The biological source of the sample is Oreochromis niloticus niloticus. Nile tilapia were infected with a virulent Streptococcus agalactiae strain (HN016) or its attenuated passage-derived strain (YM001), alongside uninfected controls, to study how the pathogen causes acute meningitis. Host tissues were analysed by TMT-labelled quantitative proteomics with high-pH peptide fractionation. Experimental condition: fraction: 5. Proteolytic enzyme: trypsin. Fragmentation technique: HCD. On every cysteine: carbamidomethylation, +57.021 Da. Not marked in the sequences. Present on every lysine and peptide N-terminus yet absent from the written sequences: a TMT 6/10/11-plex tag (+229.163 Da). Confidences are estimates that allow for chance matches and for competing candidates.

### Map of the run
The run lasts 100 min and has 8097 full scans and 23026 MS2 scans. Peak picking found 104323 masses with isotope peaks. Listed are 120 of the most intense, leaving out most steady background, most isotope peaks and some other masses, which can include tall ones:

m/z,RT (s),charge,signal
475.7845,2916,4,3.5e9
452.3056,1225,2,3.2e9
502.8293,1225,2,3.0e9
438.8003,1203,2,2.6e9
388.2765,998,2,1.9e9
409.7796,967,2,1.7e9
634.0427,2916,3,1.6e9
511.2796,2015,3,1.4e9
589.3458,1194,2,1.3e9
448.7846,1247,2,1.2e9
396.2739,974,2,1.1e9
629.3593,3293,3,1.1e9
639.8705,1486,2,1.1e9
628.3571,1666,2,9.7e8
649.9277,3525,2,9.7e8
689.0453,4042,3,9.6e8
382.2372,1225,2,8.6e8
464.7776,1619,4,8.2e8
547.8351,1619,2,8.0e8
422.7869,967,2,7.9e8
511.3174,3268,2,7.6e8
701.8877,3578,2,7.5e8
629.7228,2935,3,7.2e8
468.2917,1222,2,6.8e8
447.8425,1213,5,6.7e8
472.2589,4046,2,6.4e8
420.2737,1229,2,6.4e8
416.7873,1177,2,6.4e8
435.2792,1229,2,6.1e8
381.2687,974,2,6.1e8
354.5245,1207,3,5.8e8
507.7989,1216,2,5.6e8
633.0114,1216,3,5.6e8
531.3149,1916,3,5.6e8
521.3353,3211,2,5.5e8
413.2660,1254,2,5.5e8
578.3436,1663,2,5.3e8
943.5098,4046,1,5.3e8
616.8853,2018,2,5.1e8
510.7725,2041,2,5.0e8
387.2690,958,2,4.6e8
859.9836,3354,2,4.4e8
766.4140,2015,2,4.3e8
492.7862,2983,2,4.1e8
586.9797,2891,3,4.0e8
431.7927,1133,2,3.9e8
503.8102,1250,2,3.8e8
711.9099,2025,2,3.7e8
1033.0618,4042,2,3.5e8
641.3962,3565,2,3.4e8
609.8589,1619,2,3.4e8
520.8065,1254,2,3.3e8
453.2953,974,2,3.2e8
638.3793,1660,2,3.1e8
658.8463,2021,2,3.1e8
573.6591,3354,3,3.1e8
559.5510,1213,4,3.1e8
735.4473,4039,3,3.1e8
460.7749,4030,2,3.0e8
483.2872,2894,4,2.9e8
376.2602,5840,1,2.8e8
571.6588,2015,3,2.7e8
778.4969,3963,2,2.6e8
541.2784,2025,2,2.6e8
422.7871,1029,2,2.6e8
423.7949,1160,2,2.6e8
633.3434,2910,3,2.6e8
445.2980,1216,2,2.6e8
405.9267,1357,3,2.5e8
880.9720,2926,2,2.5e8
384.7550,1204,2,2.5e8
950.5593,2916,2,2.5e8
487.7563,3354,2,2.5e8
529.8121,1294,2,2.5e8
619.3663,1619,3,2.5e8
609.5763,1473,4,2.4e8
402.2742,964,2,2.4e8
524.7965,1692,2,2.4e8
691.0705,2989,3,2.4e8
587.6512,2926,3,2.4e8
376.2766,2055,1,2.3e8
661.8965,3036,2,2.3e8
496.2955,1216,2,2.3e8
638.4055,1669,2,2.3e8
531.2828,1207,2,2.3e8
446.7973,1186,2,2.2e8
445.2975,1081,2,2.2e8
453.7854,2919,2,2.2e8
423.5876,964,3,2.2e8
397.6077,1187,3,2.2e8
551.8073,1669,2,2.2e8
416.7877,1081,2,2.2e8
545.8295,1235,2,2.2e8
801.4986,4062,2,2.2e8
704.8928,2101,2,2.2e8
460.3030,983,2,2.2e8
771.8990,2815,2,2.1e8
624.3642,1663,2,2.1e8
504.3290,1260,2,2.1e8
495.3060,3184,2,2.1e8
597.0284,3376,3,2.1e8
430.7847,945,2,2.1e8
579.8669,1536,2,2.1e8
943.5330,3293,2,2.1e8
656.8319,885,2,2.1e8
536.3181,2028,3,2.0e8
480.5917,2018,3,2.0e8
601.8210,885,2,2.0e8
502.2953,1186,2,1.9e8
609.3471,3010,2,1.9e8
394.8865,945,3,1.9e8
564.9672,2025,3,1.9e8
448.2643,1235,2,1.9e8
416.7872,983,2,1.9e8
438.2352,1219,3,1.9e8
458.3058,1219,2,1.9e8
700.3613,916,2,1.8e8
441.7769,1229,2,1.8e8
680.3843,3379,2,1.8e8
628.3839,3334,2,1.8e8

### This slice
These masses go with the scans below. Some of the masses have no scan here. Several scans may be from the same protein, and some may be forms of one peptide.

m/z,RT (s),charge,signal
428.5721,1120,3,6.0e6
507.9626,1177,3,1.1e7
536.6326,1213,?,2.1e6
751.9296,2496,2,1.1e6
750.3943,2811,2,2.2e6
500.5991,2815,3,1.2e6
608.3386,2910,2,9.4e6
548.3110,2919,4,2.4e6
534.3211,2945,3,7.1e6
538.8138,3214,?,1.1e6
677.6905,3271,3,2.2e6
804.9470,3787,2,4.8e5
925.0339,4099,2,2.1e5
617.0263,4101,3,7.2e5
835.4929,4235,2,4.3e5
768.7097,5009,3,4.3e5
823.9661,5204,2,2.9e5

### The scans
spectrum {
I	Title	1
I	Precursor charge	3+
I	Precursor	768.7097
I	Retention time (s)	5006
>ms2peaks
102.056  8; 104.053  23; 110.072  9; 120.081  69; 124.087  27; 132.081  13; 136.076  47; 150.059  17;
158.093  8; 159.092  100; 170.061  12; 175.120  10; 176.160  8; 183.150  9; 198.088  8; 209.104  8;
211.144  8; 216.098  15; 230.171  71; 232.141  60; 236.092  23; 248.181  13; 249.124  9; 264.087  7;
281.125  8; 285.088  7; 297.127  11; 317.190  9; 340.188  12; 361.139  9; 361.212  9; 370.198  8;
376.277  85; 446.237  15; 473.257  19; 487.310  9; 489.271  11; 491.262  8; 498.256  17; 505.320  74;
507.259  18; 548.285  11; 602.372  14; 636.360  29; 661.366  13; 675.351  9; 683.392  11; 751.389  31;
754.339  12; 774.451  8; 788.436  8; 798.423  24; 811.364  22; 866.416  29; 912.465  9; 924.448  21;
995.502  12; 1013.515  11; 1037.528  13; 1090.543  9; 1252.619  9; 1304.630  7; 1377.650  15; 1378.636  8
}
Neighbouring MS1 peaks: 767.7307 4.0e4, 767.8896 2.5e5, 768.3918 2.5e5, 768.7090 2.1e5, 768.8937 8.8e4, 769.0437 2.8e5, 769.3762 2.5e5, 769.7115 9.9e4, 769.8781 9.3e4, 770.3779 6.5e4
Interpreted peaks: none made
Ranked matches: unidentified

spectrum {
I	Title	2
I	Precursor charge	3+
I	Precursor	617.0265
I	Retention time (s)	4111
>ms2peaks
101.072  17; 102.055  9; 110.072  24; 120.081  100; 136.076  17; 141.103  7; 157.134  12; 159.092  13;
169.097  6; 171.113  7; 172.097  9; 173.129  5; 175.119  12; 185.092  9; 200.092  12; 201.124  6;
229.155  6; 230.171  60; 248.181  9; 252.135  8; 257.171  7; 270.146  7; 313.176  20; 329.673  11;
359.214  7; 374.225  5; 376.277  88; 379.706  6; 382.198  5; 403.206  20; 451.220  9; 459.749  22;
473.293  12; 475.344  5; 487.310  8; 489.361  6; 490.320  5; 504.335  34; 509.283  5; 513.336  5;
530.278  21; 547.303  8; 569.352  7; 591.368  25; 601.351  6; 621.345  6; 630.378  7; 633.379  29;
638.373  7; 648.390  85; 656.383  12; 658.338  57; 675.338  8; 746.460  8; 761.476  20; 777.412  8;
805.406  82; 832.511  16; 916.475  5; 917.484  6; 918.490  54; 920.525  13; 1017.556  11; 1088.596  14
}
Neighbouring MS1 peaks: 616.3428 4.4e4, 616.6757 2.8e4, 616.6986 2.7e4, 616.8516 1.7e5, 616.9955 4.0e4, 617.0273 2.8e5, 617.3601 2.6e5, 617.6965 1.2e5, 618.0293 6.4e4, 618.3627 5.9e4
Interpreted peaks:
376.277,y1 +K
504.335,y2 +Q
591.368,y3 +S
648.390,y4 +G
761.476,y5 +L
832.511,y6 +A
530.278,b3 +QGD
658.338,b4 +Q
805.406,b5 +F
918.490,b6 +L
1017.556,b7 +V
1088.596,b8 +A
487.310,y2-NH3
630.378,y4-H2O
777.412,a5
171.113,internal VA
101.072,immonium Q
120.081,immonium F
230.171,whole tag
Ranked matches:
1) QGDQFLVALGSQK: 99%
Source protein: Pyridoxal kinase (PDXK, I3J9H2)

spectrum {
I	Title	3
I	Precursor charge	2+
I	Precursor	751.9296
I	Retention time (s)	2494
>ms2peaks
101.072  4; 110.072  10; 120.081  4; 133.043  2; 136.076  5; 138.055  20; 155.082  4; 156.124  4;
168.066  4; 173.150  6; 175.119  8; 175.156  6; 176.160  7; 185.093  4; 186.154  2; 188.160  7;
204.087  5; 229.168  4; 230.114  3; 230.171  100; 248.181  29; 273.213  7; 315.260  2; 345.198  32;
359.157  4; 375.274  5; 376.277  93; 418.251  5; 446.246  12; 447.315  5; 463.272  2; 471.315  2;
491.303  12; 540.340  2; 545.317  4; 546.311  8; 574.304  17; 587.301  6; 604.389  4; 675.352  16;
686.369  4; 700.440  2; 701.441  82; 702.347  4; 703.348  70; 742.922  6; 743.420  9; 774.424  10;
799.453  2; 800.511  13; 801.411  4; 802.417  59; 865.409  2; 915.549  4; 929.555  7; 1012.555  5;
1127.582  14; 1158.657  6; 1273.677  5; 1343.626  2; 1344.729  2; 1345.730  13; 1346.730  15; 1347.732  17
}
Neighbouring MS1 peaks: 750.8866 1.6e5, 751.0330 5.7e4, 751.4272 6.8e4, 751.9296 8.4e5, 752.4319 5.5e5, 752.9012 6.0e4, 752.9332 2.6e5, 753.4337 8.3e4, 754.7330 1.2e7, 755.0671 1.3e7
Interpreted peaks:
376.277,y1 +K
491.303,y2 +D
604.389,y3 +L
701.441,y4 +P
800.511,y5 +V
929.555,y6 +E
1158.657,y8 +TQ
345.198,b1 +D
446.246,b2 +T
574.304,b3 +Q
703.348,b4 +E
802.417,b5 +V
1012.555,b7 +PL
1127.582,b8 +D
418.251,a2
546.311,a3
675.352,a4
774.424,a5
742.922,precursor-H2O^2
743.420,precursor-NH3^2
230.114,internal TQ
359.157,internal TQE
101.072,immonium Q
230.171,whole tag
Ranked matches:
1) DTQEVPLDK: 99%
Source protein: YTH domain-containing family protein (YTHDF2, A0A669CVT4)

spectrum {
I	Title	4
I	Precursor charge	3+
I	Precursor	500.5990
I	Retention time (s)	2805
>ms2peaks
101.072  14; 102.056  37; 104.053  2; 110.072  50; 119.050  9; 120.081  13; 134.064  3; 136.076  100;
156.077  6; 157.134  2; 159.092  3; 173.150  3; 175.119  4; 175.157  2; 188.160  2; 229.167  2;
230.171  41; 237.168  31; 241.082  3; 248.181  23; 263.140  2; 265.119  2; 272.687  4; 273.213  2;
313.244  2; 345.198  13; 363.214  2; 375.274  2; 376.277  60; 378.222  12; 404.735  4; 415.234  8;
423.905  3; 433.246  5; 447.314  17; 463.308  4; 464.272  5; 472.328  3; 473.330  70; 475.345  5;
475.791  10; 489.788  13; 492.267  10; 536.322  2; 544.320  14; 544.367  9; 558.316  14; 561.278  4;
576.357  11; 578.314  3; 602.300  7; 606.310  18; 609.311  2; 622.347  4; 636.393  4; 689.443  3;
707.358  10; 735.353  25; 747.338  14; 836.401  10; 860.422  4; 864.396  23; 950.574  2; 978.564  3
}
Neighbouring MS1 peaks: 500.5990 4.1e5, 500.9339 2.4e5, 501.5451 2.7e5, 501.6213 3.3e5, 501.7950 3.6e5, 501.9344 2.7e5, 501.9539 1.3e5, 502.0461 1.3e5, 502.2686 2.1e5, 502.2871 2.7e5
Interpreted peaks:
376.277,y1 +K
473.330,y2 +P
237.168,y2^2
636.393,y3 +Y
345.198,b1 +D
492.267,b2 +F
606.310,b3 +N
735.353,b4 +E
864.396,b5 +E
464.272,a2
578.314,a3
707.358,a4
836.401,a5
102.056,immonium E
120.081,immonium F
136.076,immonium Y
230.171,whole tag
Ranked matches:
1) DFNEEYPK: 99%
Source protein: Scaffold protein ILK (ILK, A0A669E3A5)

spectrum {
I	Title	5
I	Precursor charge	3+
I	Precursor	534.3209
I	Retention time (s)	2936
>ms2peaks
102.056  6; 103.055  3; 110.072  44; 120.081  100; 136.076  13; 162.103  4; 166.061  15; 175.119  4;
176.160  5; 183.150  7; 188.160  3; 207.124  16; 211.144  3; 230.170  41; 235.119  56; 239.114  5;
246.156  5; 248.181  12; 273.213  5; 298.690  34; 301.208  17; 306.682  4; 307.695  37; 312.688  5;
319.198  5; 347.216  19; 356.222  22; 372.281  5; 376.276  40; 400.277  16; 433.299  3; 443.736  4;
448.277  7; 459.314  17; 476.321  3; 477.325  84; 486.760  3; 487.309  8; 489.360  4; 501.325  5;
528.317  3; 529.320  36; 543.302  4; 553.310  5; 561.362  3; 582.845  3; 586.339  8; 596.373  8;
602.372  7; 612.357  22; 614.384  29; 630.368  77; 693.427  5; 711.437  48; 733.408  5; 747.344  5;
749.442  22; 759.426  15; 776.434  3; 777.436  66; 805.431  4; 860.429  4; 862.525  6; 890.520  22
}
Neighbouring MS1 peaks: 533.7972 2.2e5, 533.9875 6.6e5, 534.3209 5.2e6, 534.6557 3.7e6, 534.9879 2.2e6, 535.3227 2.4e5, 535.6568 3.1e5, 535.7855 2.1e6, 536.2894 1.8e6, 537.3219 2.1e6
Interpreted peaks:
376.276,y1 +K
477.325,y2 +T
614.384,y3 +H
307.695,y3^2
711.437,y4 +P
356.222,y4^2
301.208,b1 +A
400.277,b2 +V
529.320,b3 +E
630.368,b4 +T
777.436,b5 +F
890.520,b6 +L
459.314,y2-H2O
596.373,y3-H2O
298.690,y3-H2O^2
693.427,y4-H2O
347.216,y4-H2O^2
612.357,b4-H2O
759.426,b5-H2O
273.213,a1
372.281,a2
501.325,a3
602.372,a4
749.442,a5
862.525,a6
528.317,precursor-H2O^3
183.150,internal LP-CO
207.124,internal PH-CO
211.144,internal LP
235.119,internal PH
239.114,internal HT
102.056,immonium E
110.072,immonium H
120.081,immonium F
230.170,whole tag
Ranked matches:
1) AVETFLPHTK: 99%
Source protein: Sodium/potassium-transporting ATPase subunit beta (atp1b1b, A0A669B0P0)

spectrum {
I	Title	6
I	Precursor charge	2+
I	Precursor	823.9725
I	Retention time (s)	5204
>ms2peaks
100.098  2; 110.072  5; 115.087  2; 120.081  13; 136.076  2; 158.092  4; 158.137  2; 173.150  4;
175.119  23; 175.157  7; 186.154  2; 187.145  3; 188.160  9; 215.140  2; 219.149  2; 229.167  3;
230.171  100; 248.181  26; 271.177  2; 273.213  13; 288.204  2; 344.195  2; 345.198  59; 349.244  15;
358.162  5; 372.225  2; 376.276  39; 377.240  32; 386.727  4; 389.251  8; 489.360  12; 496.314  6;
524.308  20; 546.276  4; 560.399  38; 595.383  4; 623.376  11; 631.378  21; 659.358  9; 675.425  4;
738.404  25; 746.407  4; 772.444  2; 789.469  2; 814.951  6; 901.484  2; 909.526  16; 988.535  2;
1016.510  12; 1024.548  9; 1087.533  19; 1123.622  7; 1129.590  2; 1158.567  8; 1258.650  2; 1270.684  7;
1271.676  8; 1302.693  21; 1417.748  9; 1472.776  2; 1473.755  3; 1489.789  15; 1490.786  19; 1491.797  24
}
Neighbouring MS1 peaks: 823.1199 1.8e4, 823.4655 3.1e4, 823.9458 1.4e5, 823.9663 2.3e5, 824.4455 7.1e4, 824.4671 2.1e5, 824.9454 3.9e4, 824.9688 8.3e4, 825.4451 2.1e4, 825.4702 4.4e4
Interpreted peaks:
376.276,y1 +K
489.360,y2 +L
560.399,y3 +A
675.425,y4 +D
909.526,y6 +SF
1024.548,y7 +D
1123.622,y8 +V
1270.684,y9 +F
377.240,b1 +F
524.308,b2 +F
623.376,b3 +V
738.404,b4 +D
1087.533,b7 +SFD
1158.567,b8 +A
349.244,a1
496.314,a2
595.383,a3
120.081,immonium F
230.171,whole tag
Ranked matches:
1) FFVDSFDALK: 90%
Source protein: VWFA domain-containing protein (A0A669DRZ6)

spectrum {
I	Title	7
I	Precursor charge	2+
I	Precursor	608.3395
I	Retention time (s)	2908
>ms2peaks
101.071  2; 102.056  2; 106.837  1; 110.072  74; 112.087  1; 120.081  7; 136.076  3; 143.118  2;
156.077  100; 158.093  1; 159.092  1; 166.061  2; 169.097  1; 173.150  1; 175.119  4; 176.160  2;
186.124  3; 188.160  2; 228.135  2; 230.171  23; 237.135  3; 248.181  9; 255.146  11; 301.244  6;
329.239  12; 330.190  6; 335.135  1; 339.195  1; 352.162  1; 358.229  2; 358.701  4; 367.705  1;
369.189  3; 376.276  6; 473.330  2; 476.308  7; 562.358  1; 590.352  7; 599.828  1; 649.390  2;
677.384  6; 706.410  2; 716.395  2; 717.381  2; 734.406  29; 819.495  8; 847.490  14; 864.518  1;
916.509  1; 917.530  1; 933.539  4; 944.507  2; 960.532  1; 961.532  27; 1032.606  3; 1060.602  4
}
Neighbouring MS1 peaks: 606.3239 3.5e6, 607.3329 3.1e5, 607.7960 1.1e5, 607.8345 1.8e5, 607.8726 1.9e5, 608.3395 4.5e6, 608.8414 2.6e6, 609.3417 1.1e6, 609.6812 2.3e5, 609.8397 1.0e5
Interpreted peaks:
156.077,y1 +H
255.146,y2 +V
369.189,y3 +N
329.239,b1 +V
476.308,b2 +F
590.352,b3 +N
677.384,b4 +S
734.406,b5 +G
847.490,b6 +I
961.532,b7 +N
1060.602,b8 +V
237.135,y2-H2O
352.162,y3-NH3
716.395,b5-H2O
717.381,b5-NH3
944.507,b7-NH3
301.244,a1
562.358,a3
649.390,a4
706.410,a5
819.495,a6
933.539,a7
1032.606,a8
599.828,precursor-NH3^2
228.135,internal IN
110.072,immonium H
120.081,immonium F
230.171,whole tag
Ranked matches:
1) VFNSGINVH: 99%
Source protein: Protein disulfide-isomerase (pdia2, A0A669BXF7)

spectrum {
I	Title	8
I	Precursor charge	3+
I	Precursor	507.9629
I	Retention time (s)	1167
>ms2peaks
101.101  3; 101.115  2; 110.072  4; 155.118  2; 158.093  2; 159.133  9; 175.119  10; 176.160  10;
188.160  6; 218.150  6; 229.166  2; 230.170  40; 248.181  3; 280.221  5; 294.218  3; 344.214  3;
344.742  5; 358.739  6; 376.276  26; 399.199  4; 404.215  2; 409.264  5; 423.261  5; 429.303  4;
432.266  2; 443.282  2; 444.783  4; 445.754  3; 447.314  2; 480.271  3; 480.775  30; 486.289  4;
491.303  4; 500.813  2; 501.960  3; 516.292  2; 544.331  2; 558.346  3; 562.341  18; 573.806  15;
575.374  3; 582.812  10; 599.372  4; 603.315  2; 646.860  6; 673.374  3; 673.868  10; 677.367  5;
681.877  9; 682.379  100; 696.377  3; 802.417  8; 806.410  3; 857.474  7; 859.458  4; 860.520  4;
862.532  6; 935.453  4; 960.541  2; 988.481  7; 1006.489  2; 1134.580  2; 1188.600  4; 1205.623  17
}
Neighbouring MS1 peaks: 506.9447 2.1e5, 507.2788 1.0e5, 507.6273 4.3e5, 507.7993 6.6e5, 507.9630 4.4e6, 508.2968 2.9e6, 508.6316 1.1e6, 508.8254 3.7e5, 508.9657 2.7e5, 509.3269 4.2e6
Interpreted peaks:
376.276,y1 +K
491.303,y2 +D
562.341,y3 +A
677.367,y4 +D
806.410,y5 +E
935.453,y6 +E
294.218,b1^2 +K
358.739,b2^2 +E
423.261,b3^2 +E
960.541,b4 +D
480.775,b4^2
516.292,b5^2 +A
573.806,b6^2 +D
544.331,y3-H2O
501.960,precursor-H2O^3
230.170,whole tag
Ranked matches:
1) KEEDADK: 99%
Source protein: Sodium/potassium-transporting ATPase subunit beta (atp1b1b, A0A669B0P0)

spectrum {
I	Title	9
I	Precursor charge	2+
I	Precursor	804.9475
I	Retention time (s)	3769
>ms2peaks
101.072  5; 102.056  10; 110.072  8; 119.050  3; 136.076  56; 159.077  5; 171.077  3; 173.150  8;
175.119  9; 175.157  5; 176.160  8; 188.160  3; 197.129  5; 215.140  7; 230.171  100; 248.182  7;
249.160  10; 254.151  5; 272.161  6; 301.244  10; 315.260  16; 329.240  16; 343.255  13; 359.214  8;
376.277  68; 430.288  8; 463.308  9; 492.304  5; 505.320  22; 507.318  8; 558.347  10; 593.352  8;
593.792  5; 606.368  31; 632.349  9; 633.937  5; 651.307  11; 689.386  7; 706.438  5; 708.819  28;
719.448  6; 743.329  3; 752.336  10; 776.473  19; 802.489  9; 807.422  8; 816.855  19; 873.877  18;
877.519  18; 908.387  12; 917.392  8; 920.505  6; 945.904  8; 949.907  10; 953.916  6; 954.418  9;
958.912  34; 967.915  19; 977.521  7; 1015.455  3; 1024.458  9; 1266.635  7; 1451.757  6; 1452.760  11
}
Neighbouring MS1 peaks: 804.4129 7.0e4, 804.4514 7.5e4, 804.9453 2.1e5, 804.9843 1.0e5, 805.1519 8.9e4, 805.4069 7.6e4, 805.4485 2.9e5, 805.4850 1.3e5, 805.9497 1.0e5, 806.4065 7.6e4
Interpreted peaks:
376.277,y1 +K
507.318,y2 +M
807.422,y5 +GNE
920.505,y6 +L
1266.635,y9 +SQM
343.255,b1 +I
430.288,b2 +S
558.347,b3 +Q
689.386,b4 +M
315.260,a1
101.072,immonium Q
102.056,immonium E
230.171,whole tag
Ranked matches:
1) ISQMLGNEMK: 99%
Source protein: Tumor protein p53-inducible protein 11 (TP53I11, A0A669C274)

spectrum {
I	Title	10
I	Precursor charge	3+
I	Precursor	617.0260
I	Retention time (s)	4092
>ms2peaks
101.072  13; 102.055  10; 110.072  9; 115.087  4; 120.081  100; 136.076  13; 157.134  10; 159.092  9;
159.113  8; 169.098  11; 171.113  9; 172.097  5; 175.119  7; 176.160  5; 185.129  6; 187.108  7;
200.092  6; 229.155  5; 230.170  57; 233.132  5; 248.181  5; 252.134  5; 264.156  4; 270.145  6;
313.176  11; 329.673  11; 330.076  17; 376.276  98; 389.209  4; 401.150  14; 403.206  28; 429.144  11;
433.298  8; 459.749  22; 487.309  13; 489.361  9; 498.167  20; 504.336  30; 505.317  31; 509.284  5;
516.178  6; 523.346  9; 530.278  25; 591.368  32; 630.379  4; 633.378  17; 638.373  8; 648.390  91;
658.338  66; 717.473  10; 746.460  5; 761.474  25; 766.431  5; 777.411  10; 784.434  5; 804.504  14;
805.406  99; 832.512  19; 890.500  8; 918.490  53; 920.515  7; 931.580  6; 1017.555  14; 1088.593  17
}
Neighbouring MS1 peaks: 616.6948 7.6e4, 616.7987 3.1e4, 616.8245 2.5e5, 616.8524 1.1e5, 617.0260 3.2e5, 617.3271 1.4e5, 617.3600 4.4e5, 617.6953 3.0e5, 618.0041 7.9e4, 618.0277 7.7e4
Same precursor as scan 2 and at about the same time. Recurring here: that scan's b7, b8, y1, y2, y3, y4, y5 and y6.
Interpreted peaks:
376.276,y1 +K
504.336,y2 +Q
591.368,y3 +S
648.390,y4 +G
761.474,y5 +L
832.512,y6 +A
931.580,y7 +V
530.278,b3 +QGD
658.338,b4 +Q
805.406,b5 +F
918.490,b6 +L
1017.555,b7 +V
1088.593,b8 +A
487.309,y2-NH3
630.379,y4-H2O
777.411,a5
890.500,a6
157.134,internal AL-CO
171.113,internal VA
185.129,internal AL
101.072,immonium Q
120.081,immonium F
230.170,whole tag
Ranked matches:
1) QGDQFLVALGSQK: 99%
Source protein: Pyridoxal kinase (PDXK, I3J9H2)

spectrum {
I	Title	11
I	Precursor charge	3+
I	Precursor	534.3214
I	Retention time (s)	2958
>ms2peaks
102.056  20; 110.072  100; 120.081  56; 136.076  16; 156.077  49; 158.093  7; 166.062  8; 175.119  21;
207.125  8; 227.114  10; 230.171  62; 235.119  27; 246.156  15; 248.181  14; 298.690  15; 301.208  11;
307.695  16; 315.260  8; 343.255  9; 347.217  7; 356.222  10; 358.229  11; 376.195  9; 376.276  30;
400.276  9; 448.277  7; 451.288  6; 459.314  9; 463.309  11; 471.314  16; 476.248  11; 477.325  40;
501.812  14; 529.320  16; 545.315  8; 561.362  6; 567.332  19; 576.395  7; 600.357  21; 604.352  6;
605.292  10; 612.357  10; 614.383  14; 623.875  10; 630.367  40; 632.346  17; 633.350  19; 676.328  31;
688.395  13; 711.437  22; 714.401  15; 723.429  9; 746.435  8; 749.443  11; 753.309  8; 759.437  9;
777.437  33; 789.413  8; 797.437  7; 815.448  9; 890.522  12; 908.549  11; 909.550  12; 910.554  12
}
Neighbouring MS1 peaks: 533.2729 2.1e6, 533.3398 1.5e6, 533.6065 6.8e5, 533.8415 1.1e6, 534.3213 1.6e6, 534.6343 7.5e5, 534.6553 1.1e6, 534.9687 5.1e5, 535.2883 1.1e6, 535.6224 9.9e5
The same precursor as scan 5 and at about the same time. Recurring here: scan 5's b5, b6, y1, y2, y3, y3^2, y4 and y4^2.
Interpreted peaks:
376.276,y1 +K
477.325,y2 +T
614.383,y3 +H
307.695,y3^2
711.437,y4 +P
356.222,y4^2
301.208,b1 +A
400.276,b2 +V
529.320,b3 +E
630.367,b4 +T
777.437,b5 +F
890.522,b6 +L
459.314,y2-H2O
298.690,y3-H2O^2
347.217,y4-H2O^2
612.357,b4-H2O
749.443,a5
207.125,internal PH-CO
235.119,internal PH
102.056,immonium E
110.072,immonium H
120.081,immonium F
230.171,whole tag
Ranked matches:
1) AVETFLPHTK: 99%
Source protein: Sodium/potassium-transporting ATPase subunit beta (atp1b1b, A0A669B0P0)
Looks chimeric with: GALENTLAETEAR [z=3] - y1 175.119, y2 246.156, b2 358.229, b3 471.314, y4 476.248, b4 600.357, y5 605.292, y6 676.328, b5 714.401, y7 789.413, b6 815.448

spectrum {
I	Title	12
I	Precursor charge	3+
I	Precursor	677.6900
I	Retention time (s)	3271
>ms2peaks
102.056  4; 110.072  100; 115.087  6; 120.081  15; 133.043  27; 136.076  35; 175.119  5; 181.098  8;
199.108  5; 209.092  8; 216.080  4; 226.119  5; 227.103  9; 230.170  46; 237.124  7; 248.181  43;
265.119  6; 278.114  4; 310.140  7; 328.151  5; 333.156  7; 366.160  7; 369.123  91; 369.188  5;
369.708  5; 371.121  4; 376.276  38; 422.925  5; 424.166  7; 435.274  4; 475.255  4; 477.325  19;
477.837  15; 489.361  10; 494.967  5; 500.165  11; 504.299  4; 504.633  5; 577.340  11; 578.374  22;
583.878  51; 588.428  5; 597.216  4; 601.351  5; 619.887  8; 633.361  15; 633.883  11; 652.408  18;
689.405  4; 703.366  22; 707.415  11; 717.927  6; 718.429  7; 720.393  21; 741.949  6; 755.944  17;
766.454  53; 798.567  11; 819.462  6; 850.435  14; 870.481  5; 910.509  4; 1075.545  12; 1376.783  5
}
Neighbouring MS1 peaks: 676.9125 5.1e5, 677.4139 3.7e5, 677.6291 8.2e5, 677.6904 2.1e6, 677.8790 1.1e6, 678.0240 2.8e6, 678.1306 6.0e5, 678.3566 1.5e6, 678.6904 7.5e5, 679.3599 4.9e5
Interpreted peaks:
376.276,y1 +K
633.361,y3 +PC
720.393,y4 +S
819.462,y5 +V
475.255,b2 +NM
703.366,b4 +LD
850.435,b5 +F
1075.545,b7 +PQ
110.072,immonium H
120.081,immonium F
133.043,immonium C(cam)
230.170,whole tag
Ranked matches:
1) NMLDFPQHVSPCK: 99%
Source protein: Thimet oligopeptidase (THOP1, A0A669BT44)

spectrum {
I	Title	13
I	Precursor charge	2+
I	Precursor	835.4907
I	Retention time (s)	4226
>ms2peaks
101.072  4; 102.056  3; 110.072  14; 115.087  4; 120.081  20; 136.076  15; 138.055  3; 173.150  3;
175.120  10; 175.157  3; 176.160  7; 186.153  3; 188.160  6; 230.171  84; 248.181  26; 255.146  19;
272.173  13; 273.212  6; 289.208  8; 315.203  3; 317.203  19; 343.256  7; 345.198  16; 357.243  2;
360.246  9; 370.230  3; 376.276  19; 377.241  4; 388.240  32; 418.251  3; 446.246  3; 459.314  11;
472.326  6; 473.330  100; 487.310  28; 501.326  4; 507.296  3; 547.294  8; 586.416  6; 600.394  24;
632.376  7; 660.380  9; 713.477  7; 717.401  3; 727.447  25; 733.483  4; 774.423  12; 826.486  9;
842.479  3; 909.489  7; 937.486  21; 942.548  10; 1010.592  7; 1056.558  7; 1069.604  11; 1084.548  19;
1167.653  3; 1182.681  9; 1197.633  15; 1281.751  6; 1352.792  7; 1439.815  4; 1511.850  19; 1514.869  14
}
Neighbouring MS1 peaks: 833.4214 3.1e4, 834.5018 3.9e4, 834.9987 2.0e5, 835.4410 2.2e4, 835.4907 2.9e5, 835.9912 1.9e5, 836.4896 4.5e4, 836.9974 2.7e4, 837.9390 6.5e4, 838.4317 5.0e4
Interpreted peaks:
376.276,y1 +K
473.330,y2 +P
586.416,y3 +I
733.483,y4 +F
1010.592,y7 +GGY
345.198,b1 +D
446.246,b2 +T
547.294,b3 +T
660.380,b4 +L
717.401,b5 +G
774.423,b6 +G
937.486,b7 +Y
1084.548,b8 +F
1197.633,b9 +I
317.203,a1
418.251,a2
909.489,a7
1056.558,a8
826.486,precursor-H2O^2
120.081,immonium F
136.076,immonium Y
230.171,whole tag
Ranked matches:
1) DTTLGGYFIPK: 90%
Source protein: Cytochrome P450 2J2 (LOC100701527, I3J385)

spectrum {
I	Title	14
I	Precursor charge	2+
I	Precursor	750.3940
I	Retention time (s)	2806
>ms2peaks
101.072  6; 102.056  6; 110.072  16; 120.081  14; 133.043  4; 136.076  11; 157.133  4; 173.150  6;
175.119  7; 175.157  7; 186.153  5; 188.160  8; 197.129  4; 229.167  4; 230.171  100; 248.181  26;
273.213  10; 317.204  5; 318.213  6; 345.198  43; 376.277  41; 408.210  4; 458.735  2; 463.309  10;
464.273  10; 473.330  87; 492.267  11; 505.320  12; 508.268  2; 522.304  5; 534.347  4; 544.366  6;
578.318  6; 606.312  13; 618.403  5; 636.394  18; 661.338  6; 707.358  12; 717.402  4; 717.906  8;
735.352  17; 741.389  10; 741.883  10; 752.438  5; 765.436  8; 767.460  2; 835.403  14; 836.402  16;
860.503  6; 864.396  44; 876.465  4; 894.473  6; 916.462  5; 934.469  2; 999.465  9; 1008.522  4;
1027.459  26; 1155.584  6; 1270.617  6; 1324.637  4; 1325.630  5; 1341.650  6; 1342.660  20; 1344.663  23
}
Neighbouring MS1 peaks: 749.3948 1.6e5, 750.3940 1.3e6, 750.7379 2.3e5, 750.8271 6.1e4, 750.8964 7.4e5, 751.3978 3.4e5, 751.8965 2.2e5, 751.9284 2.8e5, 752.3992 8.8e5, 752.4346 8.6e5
The same neutral mass as scan 4, in a different charge state and at about the same time. Shared peaks include scan 4's b1, b2, b3, b4, b5, y1, y2 and y3.
Interpreted peaks:
376.277,y1 +K
473.330,y2 +P
636.394,y3 +Y
765.436,y4 +E
894.473,y5 +E
1008.522,y6 +N
1155.584,y7 +F
345.198,b1 +D
492.267,b2 +F
606.312,b3 +N
735.352,b4 +E
864.396,b5 +E
1027.459,b6 +Y
876.465,y5-H2O
317.204,a1
464.273,a2
578.318,a3
707.358,a4
836.402,a5
999.465,a6
741.389,precursor-H2O^2
741.883,precursor-NH3^2
102.056,immonium E
120.081,immonium F
136.076,immonium Y
230.171,whole tag
Ranked matches:
1) DFNEEYPK: 99%
Source protein: Scaffold protein ILK (ILK, A0A669E3A5)

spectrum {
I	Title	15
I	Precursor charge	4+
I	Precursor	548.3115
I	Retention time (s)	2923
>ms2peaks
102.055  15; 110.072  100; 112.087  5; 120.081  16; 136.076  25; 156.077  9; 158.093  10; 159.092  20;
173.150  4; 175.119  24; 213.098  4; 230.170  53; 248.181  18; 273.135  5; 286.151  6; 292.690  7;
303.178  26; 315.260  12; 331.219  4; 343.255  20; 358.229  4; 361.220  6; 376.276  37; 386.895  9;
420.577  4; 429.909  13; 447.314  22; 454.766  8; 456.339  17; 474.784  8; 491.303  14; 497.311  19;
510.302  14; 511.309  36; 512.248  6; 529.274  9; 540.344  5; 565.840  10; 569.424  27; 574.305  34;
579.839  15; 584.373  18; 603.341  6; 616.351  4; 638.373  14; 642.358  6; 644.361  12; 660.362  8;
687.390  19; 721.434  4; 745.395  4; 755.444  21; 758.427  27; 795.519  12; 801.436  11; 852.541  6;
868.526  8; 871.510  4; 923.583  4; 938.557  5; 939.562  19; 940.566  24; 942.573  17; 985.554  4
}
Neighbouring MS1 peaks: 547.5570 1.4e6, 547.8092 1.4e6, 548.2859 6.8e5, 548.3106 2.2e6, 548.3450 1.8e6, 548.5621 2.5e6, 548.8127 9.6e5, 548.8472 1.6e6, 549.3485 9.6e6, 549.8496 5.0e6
Interpreted peaks:
376.276,y1 +K
447.314,y2 +A
584.373,y3 +H
292.690,y3^2
721.434,y4 +H
361.220,y4^2
474.784,y7^2 +GGL
510.302,y8^2 +A
603.341,y9^2 +W
660.362,y10^2 +N
358.229,b1 +Q
574.305,b3 +TD
687.390,b4 +I
758.427,b5 +A
871.510,b6 +I
985.554,b7 +N
110.072,immonium H
159.092,immonium W
230.170,whole tag
Ranked matches:
1) QTDIAINWAGGLHHAK: 99%
Source protein: Histone deacetylase 1 (HDAC1, I3JLI6)

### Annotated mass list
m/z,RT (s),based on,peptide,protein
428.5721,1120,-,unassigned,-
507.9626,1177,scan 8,KEEDADK,atp1b1b
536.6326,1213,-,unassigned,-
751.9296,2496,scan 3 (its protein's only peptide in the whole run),DTQEVPLDK,YTHDF2 (rests on one peptide)
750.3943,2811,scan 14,DFNEEYPK,ILK
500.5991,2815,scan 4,DFNEEYPK,ILK
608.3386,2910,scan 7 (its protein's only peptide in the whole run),VFNSGINVH,pdia2 (rests on one peptide)
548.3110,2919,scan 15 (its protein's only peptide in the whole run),QTDIAINWAGGLHHAK,HDAC1 (rests on one peptide)
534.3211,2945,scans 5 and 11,AVETFLPHTK,atp1b1b
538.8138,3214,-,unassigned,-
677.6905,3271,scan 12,NMLDFPQHVSPCK,THOP1
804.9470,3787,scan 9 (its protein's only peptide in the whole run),ISQMLGNEMK,TP53I11 (rests on one peptide)
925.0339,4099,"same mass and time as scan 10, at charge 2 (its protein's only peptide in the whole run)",QGDQFLVALGSQK,PDXK (rests on one peptide)
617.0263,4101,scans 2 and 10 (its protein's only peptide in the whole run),QGDQFLVALGSQK,PDXK (rests on one peptide)
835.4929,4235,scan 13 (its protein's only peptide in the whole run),DTTLGGYFIPK,Cytochrome P450 2J2 (I3J385) (rests on one peptide)
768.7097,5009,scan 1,unassigned,-
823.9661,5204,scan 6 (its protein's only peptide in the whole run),FFVDSFDALK,VWFA domain-containing protein (A0A669DRZ6) (rests on one peptide)

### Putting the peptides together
- Scans 5, 8 and 11: 2 peptides of Sodium/potassium-transporting ATPase subunit beta (atp1b1b, A0A669B0P0). These scans cover residues 93-102 and 217-223 of its 302 residues.